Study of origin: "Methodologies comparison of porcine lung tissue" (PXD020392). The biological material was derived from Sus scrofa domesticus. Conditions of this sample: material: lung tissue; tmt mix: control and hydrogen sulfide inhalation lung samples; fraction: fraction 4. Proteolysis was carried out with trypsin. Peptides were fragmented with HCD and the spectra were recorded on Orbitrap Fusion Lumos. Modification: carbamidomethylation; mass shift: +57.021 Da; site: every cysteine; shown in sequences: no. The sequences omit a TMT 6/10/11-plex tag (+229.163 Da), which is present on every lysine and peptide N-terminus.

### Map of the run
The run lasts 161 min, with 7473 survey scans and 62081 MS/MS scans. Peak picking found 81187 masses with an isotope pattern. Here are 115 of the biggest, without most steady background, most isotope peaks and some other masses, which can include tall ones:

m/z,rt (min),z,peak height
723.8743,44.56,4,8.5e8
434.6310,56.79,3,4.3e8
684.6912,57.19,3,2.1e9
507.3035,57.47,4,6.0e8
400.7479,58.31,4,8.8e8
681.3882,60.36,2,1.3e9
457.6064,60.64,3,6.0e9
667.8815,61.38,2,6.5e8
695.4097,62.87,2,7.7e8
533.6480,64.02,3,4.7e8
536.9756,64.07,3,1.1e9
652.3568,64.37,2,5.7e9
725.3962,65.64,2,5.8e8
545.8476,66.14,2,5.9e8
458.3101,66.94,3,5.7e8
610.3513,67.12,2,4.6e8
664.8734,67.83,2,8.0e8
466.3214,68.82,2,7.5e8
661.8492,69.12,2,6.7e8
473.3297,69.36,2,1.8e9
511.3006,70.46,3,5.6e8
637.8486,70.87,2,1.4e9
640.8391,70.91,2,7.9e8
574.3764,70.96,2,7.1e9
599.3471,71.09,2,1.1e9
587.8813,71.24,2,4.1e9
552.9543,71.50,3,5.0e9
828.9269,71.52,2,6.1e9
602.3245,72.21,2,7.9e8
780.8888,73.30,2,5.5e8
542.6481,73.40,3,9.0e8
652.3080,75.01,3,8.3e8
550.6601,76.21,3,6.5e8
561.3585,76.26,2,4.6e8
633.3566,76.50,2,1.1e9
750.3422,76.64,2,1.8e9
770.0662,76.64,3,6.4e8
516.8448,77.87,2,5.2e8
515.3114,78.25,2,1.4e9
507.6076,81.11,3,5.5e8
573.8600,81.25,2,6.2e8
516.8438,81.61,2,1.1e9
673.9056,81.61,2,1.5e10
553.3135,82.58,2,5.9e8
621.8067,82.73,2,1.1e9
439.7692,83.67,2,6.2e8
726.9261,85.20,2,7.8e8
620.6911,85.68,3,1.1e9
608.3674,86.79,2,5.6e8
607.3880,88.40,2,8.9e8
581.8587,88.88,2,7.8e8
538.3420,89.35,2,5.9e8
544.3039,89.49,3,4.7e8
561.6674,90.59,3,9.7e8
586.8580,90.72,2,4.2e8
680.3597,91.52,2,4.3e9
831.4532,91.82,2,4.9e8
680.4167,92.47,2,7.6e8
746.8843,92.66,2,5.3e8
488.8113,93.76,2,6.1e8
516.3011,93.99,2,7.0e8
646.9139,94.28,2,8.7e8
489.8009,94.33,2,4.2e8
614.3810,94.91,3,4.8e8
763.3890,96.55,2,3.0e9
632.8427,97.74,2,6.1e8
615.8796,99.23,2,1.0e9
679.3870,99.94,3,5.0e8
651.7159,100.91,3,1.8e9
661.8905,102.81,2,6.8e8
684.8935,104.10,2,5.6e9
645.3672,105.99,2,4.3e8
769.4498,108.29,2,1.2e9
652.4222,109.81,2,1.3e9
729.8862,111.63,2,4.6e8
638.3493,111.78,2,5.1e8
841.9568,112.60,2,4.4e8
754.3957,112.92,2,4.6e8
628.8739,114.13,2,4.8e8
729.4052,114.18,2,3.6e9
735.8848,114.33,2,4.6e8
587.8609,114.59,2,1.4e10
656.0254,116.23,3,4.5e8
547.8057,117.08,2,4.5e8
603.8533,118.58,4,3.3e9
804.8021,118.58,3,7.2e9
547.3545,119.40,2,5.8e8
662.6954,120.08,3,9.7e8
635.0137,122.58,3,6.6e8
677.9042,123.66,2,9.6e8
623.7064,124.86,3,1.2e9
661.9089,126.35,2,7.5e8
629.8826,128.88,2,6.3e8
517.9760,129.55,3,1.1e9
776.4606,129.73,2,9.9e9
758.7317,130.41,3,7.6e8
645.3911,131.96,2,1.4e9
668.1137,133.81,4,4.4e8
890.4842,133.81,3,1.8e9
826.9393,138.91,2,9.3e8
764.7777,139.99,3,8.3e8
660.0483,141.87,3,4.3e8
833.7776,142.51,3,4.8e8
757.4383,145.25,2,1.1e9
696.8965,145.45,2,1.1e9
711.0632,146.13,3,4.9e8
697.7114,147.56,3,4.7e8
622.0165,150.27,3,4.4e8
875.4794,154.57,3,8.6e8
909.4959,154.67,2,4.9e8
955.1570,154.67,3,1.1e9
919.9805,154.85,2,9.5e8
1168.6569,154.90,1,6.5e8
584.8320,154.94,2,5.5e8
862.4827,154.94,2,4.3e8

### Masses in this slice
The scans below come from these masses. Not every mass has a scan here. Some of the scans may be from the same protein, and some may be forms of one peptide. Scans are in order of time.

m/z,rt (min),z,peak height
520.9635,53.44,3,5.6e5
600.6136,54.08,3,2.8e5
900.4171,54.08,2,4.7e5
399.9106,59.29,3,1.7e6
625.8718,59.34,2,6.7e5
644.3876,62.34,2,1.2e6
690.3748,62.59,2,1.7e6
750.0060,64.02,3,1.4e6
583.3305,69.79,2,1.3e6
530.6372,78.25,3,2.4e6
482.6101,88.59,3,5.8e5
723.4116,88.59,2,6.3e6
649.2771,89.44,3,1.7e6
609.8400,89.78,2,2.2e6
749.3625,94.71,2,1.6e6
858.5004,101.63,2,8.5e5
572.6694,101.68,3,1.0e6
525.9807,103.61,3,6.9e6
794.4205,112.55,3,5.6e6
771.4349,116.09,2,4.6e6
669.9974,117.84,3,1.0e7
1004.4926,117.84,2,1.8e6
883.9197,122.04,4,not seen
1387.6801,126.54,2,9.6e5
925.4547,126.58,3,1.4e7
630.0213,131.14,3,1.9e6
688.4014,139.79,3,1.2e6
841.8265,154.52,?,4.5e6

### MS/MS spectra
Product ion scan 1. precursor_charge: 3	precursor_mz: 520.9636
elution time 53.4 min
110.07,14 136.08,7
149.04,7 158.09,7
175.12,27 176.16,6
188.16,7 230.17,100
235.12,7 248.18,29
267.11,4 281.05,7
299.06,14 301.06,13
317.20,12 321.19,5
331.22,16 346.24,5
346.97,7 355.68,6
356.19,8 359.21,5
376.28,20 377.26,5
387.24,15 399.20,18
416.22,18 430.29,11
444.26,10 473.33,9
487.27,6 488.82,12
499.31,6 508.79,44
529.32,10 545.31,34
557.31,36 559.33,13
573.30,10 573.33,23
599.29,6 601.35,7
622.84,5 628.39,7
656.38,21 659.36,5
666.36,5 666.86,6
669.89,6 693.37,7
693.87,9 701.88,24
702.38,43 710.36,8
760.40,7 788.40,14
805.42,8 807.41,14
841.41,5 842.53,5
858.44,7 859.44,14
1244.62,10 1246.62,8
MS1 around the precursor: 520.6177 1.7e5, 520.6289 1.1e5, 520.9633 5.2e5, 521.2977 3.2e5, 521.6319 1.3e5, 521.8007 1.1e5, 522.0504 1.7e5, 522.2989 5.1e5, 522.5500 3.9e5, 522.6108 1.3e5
Identified fragments:
158.09 → y1-NH3
175.12 → y1
230.17 → tag ion
317.20 → b1
387.24 → y5²⁺
399.20 → y4-NH3
416.22 → y4
430.29 → b2
508.79 → y8²⁺
545.31 → b3
573.33 → b7²⁺
601.35 → int GGEK
622.84 → y10²⁺
659.36 → b5
760.40 → a6
788.40 → b6
Assignment: SLDGGEKPGSR
Confidence in the match: secure, 99%
Source protein: ARVCF delta catenin family member (ARVCF, A0A4X1UPB5)

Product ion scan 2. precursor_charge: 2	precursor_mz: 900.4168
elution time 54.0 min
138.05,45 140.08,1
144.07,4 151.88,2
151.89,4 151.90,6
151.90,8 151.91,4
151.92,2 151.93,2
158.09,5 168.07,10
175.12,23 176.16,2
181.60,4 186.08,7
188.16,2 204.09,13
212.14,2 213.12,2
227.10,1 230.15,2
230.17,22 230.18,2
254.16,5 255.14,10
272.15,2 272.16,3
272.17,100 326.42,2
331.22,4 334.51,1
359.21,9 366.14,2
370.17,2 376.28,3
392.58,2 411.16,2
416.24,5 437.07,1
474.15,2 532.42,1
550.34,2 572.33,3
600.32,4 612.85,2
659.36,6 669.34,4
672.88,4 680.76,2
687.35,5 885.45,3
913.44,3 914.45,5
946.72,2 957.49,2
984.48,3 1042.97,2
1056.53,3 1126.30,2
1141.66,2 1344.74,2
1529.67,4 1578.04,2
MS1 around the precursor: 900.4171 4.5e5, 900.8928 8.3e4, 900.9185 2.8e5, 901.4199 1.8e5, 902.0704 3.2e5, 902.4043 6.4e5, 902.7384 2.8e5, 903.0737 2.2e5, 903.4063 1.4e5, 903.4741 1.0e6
Identified fragments:
158.09 → y1-NH3
175.12 → y1
227.10 → int PE
230.17 → tag ion
254.16 → y2-H2O
255.14 → y2-NH3
272.17 → y2
331.22 → a1
359.21 → b1
370.17 → y3-NH3
416.24 → b2
572.33 → a4
600.32 → b4
659.36 → a5
669.34 → b5-H2O
687.35 → b5
885.45 → a7
913.44 → b7
984.48 → b8
Assignment: EGPSSPEAAGGEDDPR
Confidence in the match: secure, 99%
Source protein: Phosphoinositide phospholipase C (PLCL1, A0A0B8S030)

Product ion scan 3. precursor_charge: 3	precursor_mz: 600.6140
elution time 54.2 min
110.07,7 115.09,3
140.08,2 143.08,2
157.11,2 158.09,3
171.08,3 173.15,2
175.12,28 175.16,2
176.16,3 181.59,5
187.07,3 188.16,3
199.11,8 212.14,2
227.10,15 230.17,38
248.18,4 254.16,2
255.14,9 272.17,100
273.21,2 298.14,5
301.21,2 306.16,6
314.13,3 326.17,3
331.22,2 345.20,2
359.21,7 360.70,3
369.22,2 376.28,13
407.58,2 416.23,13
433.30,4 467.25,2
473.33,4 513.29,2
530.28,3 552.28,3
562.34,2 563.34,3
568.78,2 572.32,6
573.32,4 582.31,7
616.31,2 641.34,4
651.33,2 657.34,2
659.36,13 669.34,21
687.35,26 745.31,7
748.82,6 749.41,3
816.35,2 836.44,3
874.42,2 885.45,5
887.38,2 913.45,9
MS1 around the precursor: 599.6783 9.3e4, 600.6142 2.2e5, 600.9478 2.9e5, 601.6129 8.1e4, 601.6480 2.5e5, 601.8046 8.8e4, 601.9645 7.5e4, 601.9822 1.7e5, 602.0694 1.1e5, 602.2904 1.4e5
The same neutral mass as scan 2, in a different charge state and at about the same time. Recurring here: that scan's b1, b2, b5, b7, y1 and y2.
Identified fragments:
115.09 → int AA-CO
143.08 → int AA
157.11 → y1-H2O
158.09 → y1-NH3
175.12 → y1
187.07 → int GE
199.11 → int PE-CO
227.10 → int PE
230.17 → tag ion
254.16 → y2-H2O
255.14 → y2-NH3
272.17 → y2
298.14 → int PEA
314.13 → int SPE
331.22 → a1
359.21 → b1
416.23 → b2
513.29 → b3
582.31 → b4-H2O
659.36 → a5
669.34 → b5-H2O
687.35 → b5
745.31 → y7
816.35 → y8
885.45 → a7
887.38 → y9
913.45 → b7
Assignment: EGPSSPEAAGGEDDPR
Confidence in the match: secure, 99%
Source protein: Phosphoinositide phospholipase C (PLCL1, A0A0B8S030)

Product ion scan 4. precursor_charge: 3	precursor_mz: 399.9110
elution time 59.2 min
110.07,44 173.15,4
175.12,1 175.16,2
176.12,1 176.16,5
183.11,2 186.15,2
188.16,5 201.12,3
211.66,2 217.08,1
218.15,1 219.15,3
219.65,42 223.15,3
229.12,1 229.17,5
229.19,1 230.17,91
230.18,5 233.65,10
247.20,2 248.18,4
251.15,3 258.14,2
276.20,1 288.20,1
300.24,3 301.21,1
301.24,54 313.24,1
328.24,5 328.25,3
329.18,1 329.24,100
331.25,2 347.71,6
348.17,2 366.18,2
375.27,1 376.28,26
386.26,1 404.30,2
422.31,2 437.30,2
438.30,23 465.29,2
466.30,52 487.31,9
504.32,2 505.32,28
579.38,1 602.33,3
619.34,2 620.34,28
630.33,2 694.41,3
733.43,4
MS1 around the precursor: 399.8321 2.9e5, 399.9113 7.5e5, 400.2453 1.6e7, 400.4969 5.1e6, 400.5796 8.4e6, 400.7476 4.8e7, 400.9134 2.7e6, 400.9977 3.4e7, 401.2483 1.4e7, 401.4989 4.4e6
Identified fragments: none
Assignment: not identified

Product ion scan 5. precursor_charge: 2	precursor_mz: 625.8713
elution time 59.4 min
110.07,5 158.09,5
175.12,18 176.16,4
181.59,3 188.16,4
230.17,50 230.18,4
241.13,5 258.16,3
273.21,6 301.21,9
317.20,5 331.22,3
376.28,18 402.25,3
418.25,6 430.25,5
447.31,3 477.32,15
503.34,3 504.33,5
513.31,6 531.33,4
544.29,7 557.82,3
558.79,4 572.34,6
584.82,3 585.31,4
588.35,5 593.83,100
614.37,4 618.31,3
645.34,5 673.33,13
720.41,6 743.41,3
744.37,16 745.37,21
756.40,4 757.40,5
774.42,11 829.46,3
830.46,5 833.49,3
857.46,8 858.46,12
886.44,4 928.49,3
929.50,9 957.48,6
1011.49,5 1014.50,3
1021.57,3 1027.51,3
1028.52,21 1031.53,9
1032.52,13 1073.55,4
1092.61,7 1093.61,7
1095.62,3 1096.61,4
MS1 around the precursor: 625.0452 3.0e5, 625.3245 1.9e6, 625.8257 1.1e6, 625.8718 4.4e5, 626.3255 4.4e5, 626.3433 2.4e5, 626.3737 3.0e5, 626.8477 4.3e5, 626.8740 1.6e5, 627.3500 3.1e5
Identified fragments:
230.17 → tag ion
317.20 → b1
376.28 → y1
418.25 → b2
477.32 → y2
503.34 → a3
531.33 → b3
588.35 → b4
720.41 → y5
756.40 → b6-H2O
774.42 → b6
833.49 → y6
857.46 → b7-H2O
Assignment: STLGADTK
Confidence in the match: secure, 99%
Source protein: Lysine-specific demethylase (KDM3B, A0A8D1FZF4)

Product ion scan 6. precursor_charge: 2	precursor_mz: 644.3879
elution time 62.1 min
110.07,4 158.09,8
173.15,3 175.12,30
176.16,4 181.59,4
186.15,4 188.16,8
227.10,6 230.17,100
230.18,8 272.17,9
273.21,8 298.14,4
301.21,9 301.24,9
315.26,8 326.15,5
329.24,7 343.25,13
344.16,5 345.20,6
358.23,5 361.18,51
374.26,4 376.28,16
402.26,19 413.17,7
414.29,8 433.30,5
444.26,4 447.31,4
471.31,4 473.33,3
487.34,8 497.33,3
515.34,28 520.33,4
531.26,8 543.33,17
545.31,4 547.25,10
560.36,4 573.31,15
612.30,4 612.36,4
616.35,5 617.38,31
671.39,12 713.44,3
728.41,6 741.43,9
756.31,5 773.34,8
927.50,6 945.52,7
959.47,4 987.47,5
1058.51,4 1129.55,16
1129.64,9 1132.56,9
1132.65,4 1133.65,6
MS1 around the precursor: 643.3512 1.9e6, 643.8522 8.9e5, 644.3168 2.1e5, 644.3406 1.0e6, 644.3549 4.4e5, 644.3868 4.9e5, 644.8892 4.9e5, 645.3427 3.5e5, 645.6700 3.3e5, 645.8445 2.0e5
Identified fragments:
230.17 → tag ion
315.26 → a1
343.25 → b1
376.28 → y1
414.29 → b2
433.30 → y2
515.34 → a3
520.33 → y3
543.33 → b3
617.38 → y4
671.39 → b4
728.41 → y5-NH3
945.52 → y7
Assignment: LAEQPSGK
Confidence in the match: secure, 99%
Source protein: Zinc fingers and homeoboxes protein 3 (A0A480LV34)
Another precursor seems to contribute: ATLPEADGER, 2+, precursor 644.34. Ions: y1 175.12, y3 361.18, b2 402.26, y5 547.25, b5 741.43, y7 773.34, b7 927.50, y9 987.47

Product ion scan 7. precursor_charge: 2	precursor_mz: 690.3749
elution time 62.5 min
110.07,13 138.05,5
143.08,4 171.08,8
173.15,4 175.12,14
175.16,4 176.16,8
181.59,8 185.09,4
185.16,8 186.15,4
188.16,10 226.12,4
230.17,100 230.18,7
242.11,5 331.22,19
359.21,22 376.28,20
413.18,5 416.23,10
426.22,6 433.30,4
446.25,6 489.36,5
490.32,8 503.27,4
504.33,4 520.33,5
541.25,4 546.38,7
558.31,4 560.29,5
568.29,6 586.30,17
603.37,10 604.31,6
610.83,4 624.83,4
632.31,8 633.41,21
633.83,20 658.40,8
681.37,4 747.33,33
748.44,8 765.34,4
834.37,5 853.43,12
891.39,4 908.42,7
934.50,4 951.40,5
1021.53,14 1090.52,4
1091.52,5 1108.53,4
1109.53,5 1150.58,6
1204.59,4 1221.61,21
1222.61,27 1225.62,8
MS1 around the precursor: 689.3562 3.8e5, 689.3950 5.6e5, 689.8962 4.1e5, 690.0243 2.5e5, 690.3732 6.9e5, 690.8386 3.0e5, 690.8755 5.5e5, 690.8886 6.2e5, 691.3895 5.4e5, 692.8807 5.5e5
Identified fragments:
230.17 → tag ion
331.22 → a1
359.21 → b1
446.25 → b2
489.36 → y2
503.27 → b3
546.38 → y3
604.31 → a4
624.83 → b8²⁺
632.31 → b4
633.41 → y4
681.37 → prec-H2O²⁺
747.33 → b5
748.44 → y5
834.37 → b6
891.39 → b7
934.50 → y7
1021.53 → y8
Assignment: ESGEDSGKL
Confidence in the match: secure, 99%
Source protein: Phosphoinositide phospholipase C (PLCL1, A0A0B8S030)

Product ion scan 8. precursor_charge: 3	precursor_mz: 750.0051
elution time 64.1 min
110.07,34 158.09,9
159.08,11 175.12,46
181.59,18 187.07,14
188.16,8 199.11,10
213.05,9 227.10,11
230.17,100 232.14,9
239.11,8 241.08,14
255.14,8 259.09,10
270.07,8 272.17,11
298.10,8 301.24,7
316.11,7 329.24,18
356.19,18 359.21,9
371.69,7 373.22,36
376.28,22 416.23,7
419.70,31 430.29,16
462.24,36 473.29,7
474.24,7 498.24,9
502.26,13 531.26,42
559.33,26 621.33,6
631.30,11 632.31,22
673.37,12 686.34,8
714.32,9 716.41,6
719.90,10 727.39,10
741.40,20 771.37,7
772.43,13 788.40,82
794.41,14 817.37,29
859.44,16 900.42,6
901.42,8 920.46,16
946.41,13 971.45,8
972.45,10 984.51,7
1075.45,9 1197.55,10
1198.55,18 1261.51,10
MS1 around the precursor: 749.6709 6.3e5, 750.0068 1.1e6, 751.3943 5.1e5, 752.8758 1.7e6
Identified fragments:
158.09 → y1-NH3
175.12 → y1
230.17 → tag ion
298.10 → int GEE-H2O
301.24 → a1
316.11 → int GEE
329.24 → b1
356.19 → y3-NH3
373.22 → y3
430.29 → b2
502.26 → y4
559.33 → b3
631.30 → y5
673.37 → b4
771.37 → b5-NH3
788.40 → b5
817.37 → y7
859.44 → b6
946.41 → y8
1075.45 → y9
1261.51 → y11
Assignment: VTENDAQGEEEGEEEPTR
Confidence in the match: secure, 99%
Source protein: C-type lectin domain family 11 member A (A0A4X1VVG1)

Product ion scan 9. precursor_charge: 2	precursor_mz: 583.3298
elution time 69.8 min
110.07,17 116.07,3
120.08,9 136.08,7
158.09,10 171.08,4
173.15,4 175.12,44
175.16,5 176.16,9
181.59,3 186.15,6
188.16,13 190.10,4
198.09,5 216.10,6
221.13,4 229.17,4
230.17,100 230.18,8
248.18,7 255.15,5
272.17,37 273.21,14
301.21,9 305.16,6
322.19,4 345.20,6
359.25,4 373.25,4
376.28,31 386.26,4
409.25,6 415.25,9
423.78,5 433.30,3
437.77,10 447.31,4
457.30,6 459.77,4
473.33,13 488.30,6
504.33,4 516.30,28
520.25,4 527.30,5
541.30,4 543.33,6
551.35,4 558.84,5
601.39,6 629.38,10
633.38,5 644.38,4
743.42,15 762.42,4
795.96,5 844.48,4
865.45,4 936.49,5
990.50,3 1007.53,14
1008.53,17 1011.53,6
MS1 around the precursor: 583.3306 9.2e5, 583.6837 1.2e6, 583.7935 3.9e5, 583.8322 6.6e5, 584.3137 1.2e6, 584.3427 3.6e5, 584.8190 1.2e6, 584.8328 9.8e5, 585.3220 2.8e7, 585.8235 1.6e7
Identified fragments:
120.08 → F immonium
158.09 → y1-NH3
175.12 → y1
230.17 → tag ion
273.21 → a1
301.21 → b1
305.16 → y2-NH3
322.19 → y2
415.25 → b2
488.30 → a3
516.30 → b3
520.25 → y4-NH3
601.39 → a4
629.38 → b4
743.42 → b5
844.48 → b6
865.45 → y7
Assignment: ANTINTFR
Confidence in the match: secure, 99%
Source protein: EGF-containing fibulin-like extracellular matrix protein 1 (EFEMP1, A0A4X1WBU1)

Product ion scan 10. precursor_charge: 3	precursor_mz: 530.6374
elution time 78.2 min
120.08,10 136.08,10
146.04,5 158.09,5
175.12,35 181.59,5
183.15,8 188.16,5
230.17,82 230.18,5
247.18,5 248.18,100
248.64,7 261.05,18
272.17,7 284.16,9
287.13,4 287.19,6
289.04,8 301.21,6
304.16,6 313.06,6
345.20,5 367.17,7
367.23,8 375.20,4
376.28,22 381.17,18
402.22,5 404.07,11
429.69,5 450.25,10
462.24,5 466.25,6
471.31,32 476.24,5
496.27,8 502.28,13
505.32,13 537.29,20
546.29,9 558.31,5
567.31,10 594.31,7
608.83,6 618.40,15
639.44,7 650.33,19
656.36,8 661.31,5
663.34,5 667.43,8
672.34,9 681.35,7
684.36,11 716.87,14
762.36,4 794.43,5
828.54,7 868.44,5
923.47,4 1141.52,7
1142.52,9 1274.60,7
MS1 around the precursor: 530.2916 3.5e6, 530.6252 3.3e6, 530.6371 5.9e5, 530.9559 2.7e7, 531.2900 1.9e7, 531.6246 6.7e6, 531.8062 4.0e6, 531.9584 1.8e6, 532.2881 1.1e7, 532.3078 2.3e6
Identified fragments:
158.09 → y1-NH3
175.12 → y1
230.17 → tag ion
272.17 → y2
301.21 → b1
466.25 → y4
471.31 → b3
594.31 → y5
639.44 → a5
667.43 → b5
794.43 → y7
923.47 → y8
Assignment: ALGPVESLQGHPR
Confidence in the match: secure, 99%
Source protein: LLGL scribble cell polarity complex component 1 (LLGL1, A0A287A6Z8)
Another precursor seems to contribute: HEAM(+15.99)ITDLEER, 3+, precursor 530.27. Ions: y2 304.16, b2 496.27, y4 546.29, b3 567.31, y5 661.31, y6 762.36

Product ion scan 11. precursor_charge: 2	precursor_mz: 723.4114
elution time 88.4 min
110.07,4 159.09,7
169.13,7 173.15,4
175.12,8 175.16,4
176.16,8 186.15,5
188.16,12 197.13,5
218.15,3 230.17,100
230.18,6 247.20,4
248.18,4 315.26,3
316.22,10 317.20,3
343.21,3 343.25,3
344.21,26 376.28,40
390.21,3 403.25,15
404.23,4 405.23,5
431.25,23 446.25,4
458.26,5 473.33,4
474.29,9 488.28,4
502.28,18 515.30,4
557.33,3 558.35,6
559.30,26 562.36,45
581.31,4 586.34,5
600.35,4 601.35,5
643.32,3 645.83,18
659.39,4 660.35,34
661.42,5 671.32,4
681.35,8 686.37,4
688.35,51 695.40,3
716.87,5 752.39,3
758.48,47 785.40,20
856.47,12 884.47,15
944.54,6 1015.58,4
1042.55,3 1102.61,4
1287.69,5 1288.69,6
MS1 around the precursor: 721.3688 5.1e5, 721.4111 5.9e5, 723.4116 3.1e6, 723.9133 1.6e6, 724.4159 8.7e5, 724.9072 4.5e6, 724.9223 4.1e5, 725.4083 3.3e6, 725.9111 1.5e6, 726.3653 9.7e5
Identified fragments:
159.09 → W immonium
169.13 → int PV-CO
197.13 → int PV
230.17 → tag ion
316.22 → a1
344.21 → b1
376.28 → y1
403.25 → a2
431.25 → b2
474.29 → a3
502.28 → b3
559.30 → b4
562.36 → y2
660.35 → a5
661.42 → y3
671.32 → b5-NH3
688.35 → b5
758.48 → y4
785.40 → b6
856.47 → a7
884.47 → b7
944.54 → y6
1015.58 → y7
1102.61 → y8
Assignment: NSAGEPVWK
Confidence in the match: secure, 99%
Source protein: Sec1 family domain-containing protein 1 (SCFD1, A0A8D1JFD4)

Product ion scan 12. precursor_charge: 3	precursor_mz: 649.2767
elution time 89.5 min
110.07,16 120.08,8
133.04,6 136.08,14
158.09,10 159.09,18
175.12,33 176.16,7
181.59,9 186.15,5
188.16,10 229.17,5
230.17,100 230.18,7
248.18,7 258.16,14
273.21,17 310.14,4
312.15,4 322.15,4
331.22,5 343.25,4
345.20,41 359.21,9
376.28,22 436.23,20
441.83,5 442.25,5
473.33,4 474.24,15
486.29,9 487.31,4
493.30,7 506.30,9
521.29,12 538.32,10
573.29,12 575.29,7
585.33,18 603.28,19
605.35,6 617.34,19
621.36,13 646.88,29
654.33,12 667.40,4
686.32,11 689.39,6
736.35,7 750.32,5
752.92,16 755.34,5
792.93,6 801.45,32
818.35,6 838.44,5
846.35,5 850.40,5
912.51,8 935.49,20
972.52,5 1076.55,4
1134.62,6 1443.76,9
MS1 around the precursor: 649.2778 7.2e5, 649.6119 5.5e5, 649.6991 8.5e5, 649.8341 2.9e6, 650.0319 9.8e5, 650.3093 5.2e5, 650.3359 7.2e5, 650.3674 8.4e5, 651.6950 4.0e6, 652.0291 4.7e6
Identified fragments:
110.07 → H immonium
120.08 → F immonium
133.04 → C(cam) immonium
136.08 → Y immonium
158.09 → y1-NH3
159.09 → W immonium
175.12 → y1
230.17 → tag ion
331.22 → a1
359.21 → b1
436.23 → y4
474.24 → b2
573.29 → y5
575.29 → a3
603.28 → b3
686.32 → b4-CH4SO
736.35 → y6
750.32 → b4
846.35 → b5-CH4SO
850.40 → y7
Assignment: EDEM(+15.99)CWNYHGGFR
Confidence in the match: secure, 99%
Source protein: EGF-containing fibulin-like extracellular matrix protein 1 (EFEMP1, A0A4X1WBU1)

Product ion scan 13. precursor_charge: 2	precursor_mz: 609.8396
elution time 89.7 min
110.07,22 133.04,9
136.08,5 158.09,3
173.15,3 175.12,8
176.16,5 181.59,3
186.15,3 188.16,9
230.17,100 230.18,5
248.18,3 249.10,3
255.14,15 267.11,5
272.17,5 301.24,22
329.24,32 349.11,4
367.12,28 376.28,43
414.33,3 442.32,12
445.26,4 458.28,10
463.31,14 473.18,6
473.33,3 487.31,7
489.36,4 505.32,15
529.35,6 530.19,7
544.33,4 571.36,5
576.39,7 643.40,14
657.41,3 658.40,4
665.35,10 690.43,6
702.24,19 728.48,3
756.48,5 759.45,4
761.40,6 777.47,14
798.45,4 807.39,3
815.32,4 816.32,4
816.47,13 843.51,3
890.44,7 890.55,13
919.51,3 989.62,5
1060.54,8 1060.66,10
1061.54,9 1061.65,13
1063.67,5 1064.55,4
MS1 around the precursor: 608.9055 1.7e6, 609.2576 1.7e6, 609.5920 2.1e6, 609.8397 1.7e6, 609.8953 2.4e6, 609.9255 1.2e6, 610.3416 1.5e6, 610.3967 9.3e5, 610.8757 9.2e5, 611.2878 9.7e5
Identified fragments:
158.09 → y1-NH3
175.12 → y1
230.17 → tag ion
255.14 → y2-NH3
272.17 → y2
301.24 → a1
329.24 → b1
458.28 → b2
571.36 → b3
658.40 → b4
759.45 → b5
761.40 → y7
798.45 → b6-H2O
816.47 → b6
890.44 → y8
Assignment: VELSTGMPR
Confidence in the match: secure, 99%
Source protein: Serine/arginine-rich splicing factor 7 (SRSF7, A0A287ASZ5)
Another precursor seems to contribute: VISNLSK, 2+, precursor 609.90. Ions: y1 376.28, b2 442.32, y2 463.31, b3 529.35, y3 576.39, b4 643.40, y4 690.43, b5 756.48, y5 777.47, b6 843.51, y6 890.55

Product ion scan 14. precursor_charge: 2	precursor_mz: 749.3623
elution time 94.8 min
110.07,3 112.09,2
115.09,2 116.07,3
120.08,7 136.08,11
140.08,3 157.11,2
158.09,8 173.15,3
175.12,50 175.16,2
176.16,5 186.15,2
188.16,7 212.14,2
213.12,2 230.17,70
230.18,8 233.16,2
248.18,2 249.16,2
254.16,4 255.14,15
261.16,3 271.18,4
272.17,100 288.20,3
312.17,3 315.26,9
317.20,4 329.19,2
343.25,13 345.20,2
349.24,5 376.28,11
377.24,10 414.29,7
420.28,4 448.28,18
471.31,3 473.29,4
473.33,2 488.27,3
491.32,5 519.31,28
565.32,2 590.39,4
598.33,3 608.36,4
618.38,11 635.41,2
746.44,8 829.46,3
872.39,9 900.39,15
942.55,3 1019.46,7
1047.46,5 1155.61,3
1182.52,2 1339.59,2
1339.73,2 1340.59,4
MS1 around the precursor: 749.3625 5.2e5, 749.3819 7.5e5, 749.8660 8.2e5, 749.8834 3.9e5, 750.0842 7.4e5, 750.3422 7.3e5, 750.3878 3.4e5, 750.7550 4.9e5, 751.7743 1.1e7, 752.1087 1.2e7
Identified fragments:
112.09 → R-NH3 immonium
120.08 → F immonium
136.08 → Y immonium
157.11 → y1-H2O
158.09 → y1-NH3
175.12 → y1
230.17 → tag ion
271.18 → y2-NH3
288.20 → y2
317.20 → b1
488.27 → b3
598.33 → y4
872.39 → a7
900.39 → b7
1019.46 → a8
1047.46 → b8
Assignment: SGNEN(-17.03)GEFYLR
Confidence in the match: favoured, 70%
Source protein: EGF-containing fibulin-like extracellular matrix protein 1 (EFEMP1, A0A4X1WBU1), if the peptide is right

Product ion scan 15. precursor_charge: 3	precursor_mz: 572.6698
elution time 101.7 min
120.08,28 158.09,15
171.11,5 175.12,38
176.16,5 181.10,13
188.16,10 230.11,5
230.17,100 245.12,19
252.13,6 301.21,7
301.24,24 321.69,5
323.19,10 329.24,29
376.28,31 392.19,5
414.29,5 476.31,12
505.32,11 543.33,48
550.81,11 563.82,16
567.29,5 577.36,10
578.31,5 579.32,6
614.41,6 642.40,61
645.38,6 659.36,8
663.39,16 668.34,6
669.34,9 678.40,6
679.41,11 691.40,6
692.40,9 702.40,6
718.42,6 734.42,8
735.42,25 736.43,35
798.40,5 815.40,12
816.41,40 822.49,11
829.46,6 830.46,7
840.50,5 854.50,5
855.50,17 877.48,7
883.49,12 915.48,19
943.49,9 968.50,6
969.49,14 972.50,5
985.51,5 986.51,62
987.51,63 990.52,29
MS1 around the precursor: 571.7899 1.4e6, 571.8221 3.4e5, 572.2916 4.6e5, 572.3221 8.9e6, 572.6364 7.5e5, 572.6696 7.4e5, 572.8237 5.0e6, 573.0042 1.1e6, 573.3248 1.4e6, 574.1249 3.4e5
Identified fragments:
230.11 → int AGT
230.17 → tag ion
301.21 → b1
323.19 → y4-H2O²⁺
376.28 → y1
414.29 → b2
505.32 → y2
543.33 → b3
614.41 → a4
642.40 → b4
645.38 → y4-H2O
663.39 → y4
734.42 → y5
822.49 → b6-H2O
840.50 → b6
Assignment: ALEVPTAAAGTEK
Confidence in the match: secure, 99%
Source protein: LLGL scribble cell polarity complex component 1 (LLGL1, A0A287A6Z8)

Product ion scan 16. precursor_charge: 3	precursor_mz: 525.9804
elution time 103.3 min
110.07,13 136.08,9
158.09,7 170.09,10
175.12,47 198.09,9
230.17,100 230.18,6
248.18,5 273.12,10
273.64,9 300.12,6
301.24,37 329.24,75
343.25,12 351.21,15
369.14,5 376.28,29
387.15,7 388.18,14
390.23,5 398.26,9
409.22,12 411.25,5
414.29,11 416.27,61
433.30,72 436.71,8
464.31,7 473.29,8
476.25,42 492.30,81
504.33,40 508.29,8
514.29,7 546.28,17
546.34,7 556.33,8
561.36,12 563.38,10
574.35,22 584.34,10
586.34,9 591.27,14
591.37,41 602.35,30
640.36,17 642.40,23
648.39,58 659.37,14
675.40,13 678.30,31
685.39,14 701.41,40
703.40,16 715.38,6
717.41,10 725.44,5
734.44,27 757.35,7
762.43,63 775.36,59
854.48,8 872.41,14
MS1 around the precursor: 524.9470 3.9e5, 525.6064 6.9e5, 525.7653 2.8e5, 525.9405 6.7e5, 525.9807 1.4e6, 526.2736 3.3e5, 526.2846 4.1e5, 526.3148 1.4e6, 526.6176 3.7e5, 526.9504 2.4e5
Identified fragments:
136.08 → Y immonium
198.09 → int GT(-18.01)G
230.17 → tag ion
301.24 → a1
329.24 → b1
351.21 → y6²⁺
376.28 → y1
416.27 → y2-NH3
433.30 → y2
464.31 → a2
492.30 → b2
504.33 → y3
561.36 → y4
563.38 → a3
591.37 → b3
648.39 → b4
701.41 → y6
734.44 → a5
762.43 → b5
Assignment: VYVGNLGT(-18.01)GAGK
Confidence in the match: probable, 90%
Source protein: Serine/arginine-rich splicing factor 7 (SRSF7, A0A287ASZ5)

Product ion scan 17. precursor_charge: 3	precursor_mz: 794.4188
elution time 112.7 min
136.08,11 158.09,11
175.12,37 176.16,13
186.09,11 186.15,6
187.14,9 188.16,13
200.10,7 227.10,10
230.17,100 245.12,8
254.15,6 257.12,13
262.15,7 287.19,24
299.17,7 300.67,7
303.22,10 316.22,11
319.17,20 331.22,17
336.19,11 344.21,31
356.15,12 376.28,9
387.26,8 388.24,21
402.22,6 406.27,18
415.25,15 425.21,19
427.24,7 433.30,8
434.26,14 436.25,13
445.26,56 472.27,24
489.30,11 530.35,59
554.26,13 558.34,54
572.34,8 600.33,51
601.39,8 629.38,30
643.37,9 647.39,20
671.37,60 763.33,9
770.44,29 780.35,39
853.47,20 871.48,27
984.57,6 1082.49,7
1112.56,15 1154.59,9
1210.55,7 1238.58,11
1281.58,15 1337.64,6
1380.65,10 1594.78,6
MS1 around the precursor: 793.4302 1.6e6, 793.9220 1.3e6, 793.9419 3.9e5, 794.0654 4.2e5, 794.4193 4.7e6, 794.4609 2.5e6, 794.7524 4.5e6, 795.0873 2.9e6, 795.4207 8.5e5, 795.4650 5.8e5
Identified fragments:
136.08 → Y immonium
158.09 → y1-NH3
175.12 → y1
186.09 → int GQ
200.10 → int QA
227.10 → int PE
230.17 → tag ion
245.12 → y2-NH3
257.12 → int AGQ
262.15 → y2
299.17 → int QAV
316.22 → a1
344.21 → b1
356.15 → int PEE
387.26 → a2
415.25 → b2
425.21 → y3
472.27 → b3
554.26 → y4
572.34 → a4
600.33 → b4
643.37 → a5
671.37 → b5
763.33 → y6-NH3
770.44 → b6
780.35 → y6
853.47 → b7-H2O
871.48 → b7
984.57 → b8
1082.49 → y8-NH3
1210.55 → y9-NH3
1281.58 → y10-NH3
1380.65 → y11-NH3
1594.78 → y13-NH3
Assignment: NAGQAVTIVAQYRPEEYSR
Confidence in the match: secure, 99%
Source protein: Disks large homolog 1 (DLG1, A0A0B8RT03)

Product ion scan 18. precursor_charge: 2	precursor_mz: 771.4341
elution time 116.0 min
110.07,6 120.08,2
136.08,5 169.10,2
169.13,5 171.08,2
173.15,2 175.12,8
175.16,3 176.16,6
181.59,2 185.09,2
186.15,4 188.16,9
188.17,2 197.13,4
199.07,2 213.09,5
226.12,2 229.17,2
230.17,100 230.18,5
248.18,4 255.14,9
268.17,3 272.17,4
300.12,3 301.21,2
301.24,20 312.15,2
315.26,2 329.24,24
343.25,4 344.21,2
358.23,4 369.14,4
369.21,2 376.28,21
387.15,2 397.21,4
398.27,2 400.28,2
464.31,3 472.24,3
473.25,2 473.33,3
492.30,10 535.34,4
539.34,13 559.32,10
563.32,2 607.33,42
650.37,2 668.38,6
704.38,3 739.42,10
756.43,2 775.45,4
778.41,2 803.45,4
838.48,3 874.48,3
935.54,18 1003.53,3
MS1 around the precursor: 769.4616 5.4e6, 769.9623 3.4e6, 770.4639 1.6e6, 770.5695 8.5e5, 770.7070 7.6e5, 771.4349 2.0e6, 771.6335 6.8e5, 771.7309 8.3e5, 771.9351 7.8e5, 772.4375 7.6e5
Identified fragments:
136.08 → Y immonium
169.13 → int PV-CO
185.09 → int DP-CO
197.13 → int PV
213.09 → int DP
230.17 → tag ion
268.17 → int PVA
301.24 → a1
312.15 → int DPV
329.24 → b1
376.28 → y1
397.21 → int PVAE
464.31 → a2
492.30 → b2
539.34 → y2
607.33 → b3
650.37 → y3-H2O
668.38 → y3
704.38 → b4
739.42 → y4
775.45 → a5
803.45 → b5
838.48 → y5
874.48 → b6
935.54 → y6
1003.53 → b7
Assignment: VYDPVAEYK
Confidence in the match: secure, 99%
Source protein: phosphatidylinositol-3,5-bisphosphate 3-phosphatase (A0A8D1YH51)

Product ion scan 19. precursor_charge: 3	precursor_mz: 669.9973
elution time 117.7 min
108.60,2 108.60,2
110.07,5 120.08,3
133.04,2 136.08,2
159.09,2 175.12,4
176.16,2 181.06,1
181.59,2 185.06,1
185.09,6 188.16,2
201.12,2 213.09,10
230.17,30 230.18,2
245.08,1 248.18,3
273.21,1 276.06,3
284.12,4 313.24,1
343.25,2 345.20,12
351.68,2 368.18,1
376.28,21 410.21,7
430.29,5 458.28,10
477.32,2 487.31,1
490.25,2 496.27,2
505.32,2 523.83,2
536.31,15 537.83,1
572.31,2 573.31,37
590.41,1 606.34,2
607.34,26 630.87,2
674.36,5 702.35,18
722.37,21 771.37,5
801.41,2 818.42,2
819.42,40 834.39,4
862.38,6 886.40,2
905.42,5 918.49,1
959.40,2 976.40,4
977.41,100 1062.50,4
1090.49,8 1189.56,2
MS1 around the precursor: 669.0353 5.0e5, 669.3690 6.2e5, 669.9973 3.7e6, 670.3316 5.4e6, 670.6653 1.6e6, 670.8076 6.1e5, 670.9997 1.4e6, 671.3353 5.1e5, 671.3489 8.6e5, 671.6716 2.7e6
Identified fragments:
133.04 → C(cam) immonium
185.09 → int PD-CO
213.09 → int PD
230.17 → tag ion
245.08 → int DE
276.06 → int CD
284.12 → int PDA
345.20 → b1
376.28 → y1
410.21 → y5²⁺
430.29 → a2
458.28 → b2
536.31 → y2
573.31 → b3
607.34 → y3
674.36 → a4
702.35 → b4
722.37 → y4
801.41 → y5-H2O
819.42 → y5
834.39 → a5
862.38 → b5
918.49 → y6
959.40 → b6-H2O
977.41 → b6
1062.50 → a7
1090.49 → b7
1189.56 → b8
Assignment: DIDECDIVPDACK
Confidence in the match: secure, 99%
Source protein: EGF-containing fibulin-like extracellular matrix protein 1 (EFEMP1, A0A4X1WBU1)

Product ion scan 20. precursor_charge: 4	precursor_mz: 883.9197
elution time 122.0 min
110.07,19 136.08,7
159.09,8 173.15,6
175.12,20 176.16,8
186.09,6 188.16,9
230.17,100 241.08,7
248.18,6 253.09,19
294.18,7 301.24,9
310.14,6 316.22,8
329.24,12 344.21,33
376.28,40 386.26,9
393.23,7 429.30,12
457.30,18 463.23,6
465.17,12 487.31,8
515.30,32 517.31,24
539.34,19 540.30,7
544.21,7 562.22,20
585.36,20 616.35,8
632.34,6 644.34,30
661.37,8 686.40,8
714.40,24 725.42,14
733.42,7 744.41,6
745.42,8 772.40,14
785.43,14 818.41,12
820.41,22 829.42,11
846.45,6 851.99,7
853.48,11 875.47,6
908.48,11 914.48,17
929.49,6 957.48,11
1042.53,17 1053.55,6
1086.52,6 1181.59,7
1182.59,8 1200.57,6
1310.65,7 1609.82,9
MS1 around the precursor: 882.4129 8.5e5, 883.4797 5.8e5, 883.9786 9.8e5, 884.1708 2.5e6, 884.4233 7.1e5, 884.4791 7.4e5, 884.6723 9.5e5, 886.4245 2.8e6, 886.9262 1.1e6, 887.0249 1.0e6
Identified fragments:
110.07 → H immonium
136.08 → Y immonium
159.09 → W immonium
175.12 → y1
230.17 → tag ion
301.24 → a1
310.14 → int PPD
329.24 → b1
386.26 → b2
463.23 → int WYL
465.17 → int PDHD
487.31 → a3
515.30 → b3
517.31 → y4
562.22 → int PPDHD
616.35 → a4
632.34 → y5
644.34 → b4
744.41 → a5
745.42 → y6
772.40 → b5
829.42 → b6
908.48 → y7
929.49 → a7
957.48 → b7
1086.52 → b8
1181.59 → y9
1182.59 → y9 iso1
1200.57 → b9
Assignment: VGEEQGQENPPDHDPIHDQSWYLDQTLR
Confidence in the match: secure, 99%
Source protein: Lysine-specific demethylase (KDM3B, A0A8D1FZF4)

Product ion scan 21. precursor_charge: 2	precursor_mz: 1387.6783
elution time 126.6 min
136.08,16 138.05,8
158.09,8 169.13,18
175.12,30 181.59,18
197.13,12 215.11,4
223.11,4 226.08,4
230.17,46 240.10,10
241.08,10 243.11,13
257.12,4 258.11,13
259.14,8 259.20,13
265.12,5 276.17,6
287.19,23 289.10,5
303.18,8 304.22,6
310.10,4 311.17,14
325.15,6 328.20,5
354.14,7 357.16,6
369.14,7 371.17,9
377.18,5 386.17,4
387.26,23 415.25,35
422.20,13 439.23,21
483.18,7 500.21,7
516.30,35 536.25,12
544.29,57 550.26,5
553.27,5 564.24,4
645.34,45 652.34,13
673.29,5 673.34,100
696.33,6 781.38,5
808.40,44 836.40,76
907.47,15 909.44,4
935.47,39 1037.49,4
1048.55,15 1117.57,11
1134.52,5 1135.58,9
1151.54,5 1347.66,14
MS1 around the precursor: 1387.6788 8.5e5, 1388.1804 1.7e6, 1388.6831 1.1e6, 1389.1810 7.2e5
Identified fragments:
136.08 → Y immonium
158.09 → y1-NH3
169.13 → int PV-CO
175.12 → y1
197.13 → int PV
215.11 → int NQ-CO
230.17 → tag ion
240.10 → int QE-H2O
243.11 → int NQ
257.12 → int QQ
258.11 → int QE
259.14 → y2-NH3
259.20 → a1
265.12 → int YT
276.17 → y2
287.19 → b1
311.17 → int PVN
371.17 → int NQQ
377.18 → int VNY
386.17 → int QQE
387.26 → a2
415.25 → b2
422.20 → y3-NH3
439.23 → y3
500.21 → int NQQE
516.30 → a3
536.25 → y4-NH3
544.29 → b3
553.27 → y4
645.34 → a4
652.34 → y5
673.34 → b4
696.33 → int PVNQQE
781.38 → y6
808.40 → a5
836.40 → b5
907.47 → a6
909.44 → y7
935.47 → b6
1037.49 → y8
1048.55 → b7
1117.57 → b8-H2O
1134.52 → y9-NH3
1135.58 → b8
1151.54 → y9
1347.66 → y11
Assignment: GQEEYVLSYEPVNQQEVNYTR
Confidence in the match: secure, 99%
Source protein: Disks large homolog 1 (DLG1, A0A0B8RT03)

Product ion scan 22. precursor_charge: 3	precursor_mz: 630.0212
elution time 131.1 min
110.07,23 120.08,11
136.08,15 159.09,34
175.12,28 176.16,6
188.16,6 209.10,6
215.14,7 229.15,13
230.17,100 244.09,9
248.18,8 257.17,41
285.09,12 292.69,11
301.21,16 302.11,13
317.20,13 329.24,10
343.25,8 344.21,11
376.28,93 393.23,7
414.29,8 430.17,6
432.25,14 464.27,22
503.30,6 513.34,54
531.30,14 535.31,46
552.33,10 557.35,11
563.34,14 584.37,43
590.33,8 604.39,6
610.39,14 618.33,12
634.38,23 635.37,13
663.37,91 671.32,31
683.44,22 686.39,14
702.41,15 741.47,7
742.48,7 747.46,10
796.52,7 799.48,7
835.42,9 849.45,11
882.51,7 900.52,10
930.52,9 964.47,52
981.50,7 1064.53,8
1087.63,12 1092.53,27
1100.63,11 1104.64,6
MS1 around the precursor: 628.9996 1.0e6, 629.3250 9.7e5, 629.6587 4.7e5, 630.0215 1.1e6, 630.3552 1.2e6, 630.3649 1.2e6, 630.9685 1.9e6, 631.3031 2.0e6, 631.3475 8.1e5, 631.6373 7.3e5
Identified fragments:
110.07 → H immonium
120.08 → F immonium
159.09 → W immonium
209.10 → int AH
230.17 → tag ion
244.09 → int DQ
257.17 → y2²⁺
292.69 → y3²⁺
302.11 → int WD
317.20 → b1
376.28 → y1
430.17 → int QWD
464.27 → b2
513.34 → y2
535.31 → b3
584.37 → y3
635.37 → a4
663.37 → b4
683.44 → y4
796.52 → y5
849.45 → b5
964.47 → b6
1064.53 → a7
1092.53 → b7
Assignment: SFAQWDQLVAHK
Confidence in the match: secure, 99%
Source protein: DNA-binding protein REPIN1 (A0A8D0PCJ2)

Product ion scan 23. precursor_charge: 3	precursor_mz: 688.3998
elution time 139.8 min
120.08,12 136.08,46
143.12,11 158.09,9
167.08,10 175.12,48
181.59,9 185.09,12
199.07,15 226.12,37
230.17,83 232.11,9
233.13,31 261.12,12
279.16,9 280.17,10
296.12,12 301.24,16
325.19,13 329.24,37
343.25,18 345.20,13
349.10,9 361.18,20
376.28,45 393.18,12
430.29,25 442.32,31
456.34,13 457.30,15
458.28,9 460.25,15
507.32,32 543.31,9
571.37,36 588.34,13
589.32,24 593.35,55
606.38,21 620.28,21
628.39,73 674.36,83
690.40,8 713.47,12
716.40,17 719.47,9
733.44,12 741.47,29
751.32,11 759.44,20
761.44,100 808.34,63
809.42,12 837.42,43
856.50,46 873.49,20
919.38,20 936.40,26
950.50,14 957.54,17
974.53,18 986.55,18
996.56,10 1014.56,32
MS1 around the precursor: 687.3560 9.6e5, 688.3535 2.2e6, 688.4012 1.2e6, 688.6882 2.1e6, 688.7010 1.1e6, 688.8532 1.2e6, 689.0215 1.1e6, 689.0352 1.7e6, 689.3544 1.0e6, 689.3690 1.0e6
Identified fragments:
230.17 → tag ion
343.25 → b1
376.28 → y1
456.34 → b2
507.32 → y2
606.38 → y3
719.47 → y4
759.44 → b5
873.49 → b6
974.53 → b7
Assignment: LITSDNTPSVSLVMK
Confidence in the match: probable, 90%
Source protein: Phosphoinositide phospholipase C (PLCL1, A0A0B8S030)
Another precursor seems to contribute: VIEGLDTGLQGMCVGER, 3+, precursor 688.35. Ions: y1 175.12, y3 361.18, b2 442.32, y4 460.25, b3 571.37, y5 620.28, b4 628.39, b5 741.47, y6 751.32, y7 808.34, b6 856.50, y8 936.40, b7 957.54, b8 1014.56

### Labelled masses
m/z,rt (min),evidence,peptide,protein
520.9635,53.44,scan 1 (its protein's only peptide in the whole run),SLDGGEKPGSR,ARVCF (rests on one peptide)
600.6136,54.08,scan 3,EGPSSPEAAGGEDDPR,PLCL1
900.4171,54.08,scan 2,EGPSSPEAAGGEDDPR,PLCL1
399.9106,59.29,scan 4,unknown,-
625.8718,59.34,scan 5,STLGADTK,KDM3B
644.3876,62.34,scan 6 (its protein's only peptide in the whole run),LAEQPSGK,Zinc fingers and homeoboxes protein 3 (A0A480LV34) (rests on one peptide)
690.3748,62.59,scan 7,ESGEDSGKL,PLCL1
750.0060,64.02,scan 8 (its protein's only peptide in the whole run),VTENDAQGEEEGEEEPTR,C-type lectin domain family 11 member A (A0A4X1VVG1) (rests on one peptide)
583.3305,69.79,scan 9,ANTINTFR,EFEMP1
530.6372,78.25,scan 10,ALGPVESLQGHPR,LLGL1
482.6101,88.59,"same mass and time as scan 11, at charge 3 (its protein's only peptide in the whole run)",NSAGEPVWK,SCFD1 (rests on one peptide)
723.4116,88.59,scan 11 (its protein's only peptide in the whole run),NSAGEPVWK,SCFD1 (rests on one peptide)
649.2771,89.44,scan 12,EDEM(+15.99)CWNYHGGFR,EFEMP1
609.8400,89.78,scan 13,VELSTGMPR,SRSF7
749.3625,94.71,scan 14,SGNEN(-17.03)GEFYLR (uncertain),"EFEMP1, if the peptide is right"
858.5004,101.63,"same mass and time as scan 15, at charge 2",ALEVPTAAAGTEK,LLGL1
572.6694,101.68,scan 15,ALEVPTAAAGTEK,LLGL1
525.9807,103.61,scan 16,VYVGNLGT(-18.01)GAGK,SRSF7
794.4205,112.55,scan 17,NAGQAVTIVAQYRPEEYSR,DLG1
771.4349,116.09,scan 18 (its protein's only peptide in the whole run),VYDPVAEYK,"phosphatidylinositol-3,5-bisphosphate 3-phosphatase (A0A8D1YH51) (rests on one peptide)"
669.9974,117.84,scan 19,DIDECDIVPDACK,EFEMP1
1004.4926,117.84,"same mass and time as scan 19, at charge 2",DIDECDIVPDACK,EFEMP1
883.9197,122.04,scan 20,VGEEQGQENPPDHDPIHDQSWYLDQTLR,KDM3B
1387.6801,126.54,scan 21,GQEEYVLSYEPVNQQEVNYTR,DLG1
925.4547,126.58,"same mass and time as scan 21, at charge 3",GQEEYVLSYEPVNQQEVNYTR,DLG1
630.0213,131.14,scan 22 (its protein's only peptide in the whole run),SFAQWDQLVAHK,DNA-binding protein REPIN1 (A0A8D0PCJ2) (rests on one peptide)
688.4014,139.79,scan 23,LITSDNTPSVSLVMK,PLCL1
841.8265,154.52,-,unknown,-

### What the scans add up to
- Scans 2, 3, 7 and 23: 3 peptides of Phosphoinositide phospholipase C (PLCL1, A0A0B8S030). These scans cover residues 9-24, 935-949 and 1088-1096 of its 1096 residues.
- Scans 5 and 20: 2 peptides of Lysine-specific demethylase (KDM3B, A0A8D1FZF4). These scans cover residues 577-584 and 1636-1663 of its 1765 residues.
- Scans 9, 12 and 19: 3 peptides of EGF-containing fibulin-like extracellular matrix protein 1 (EFEMP1, A0A4X1WBU1). These scans cover residues 142-154, 449-461 and 523-530 of its 596 residues. Scan 14 may belong here too.
- Scans 10 and 15: 2 peptides of LLGL scribble cell polarity complex component 1 (LLGL1, A0A287A6Z8). These scans cover residues 194-206 and 756-768 of its 1089 residues.
- Scans 13 and 16: 2 peptides of Serine/arginine-rich splicing factor 7 (SRSF7, A0A287ASZ5). These scans cover residues 13-24 and 79-87 of its 238 residues.
- Scans 17 and 21: 2 peptides of Disks large homolog 1 (DLG1, A0A0B8RT03). These scans cover residues 534-552 and 718-738 of its 927 residues.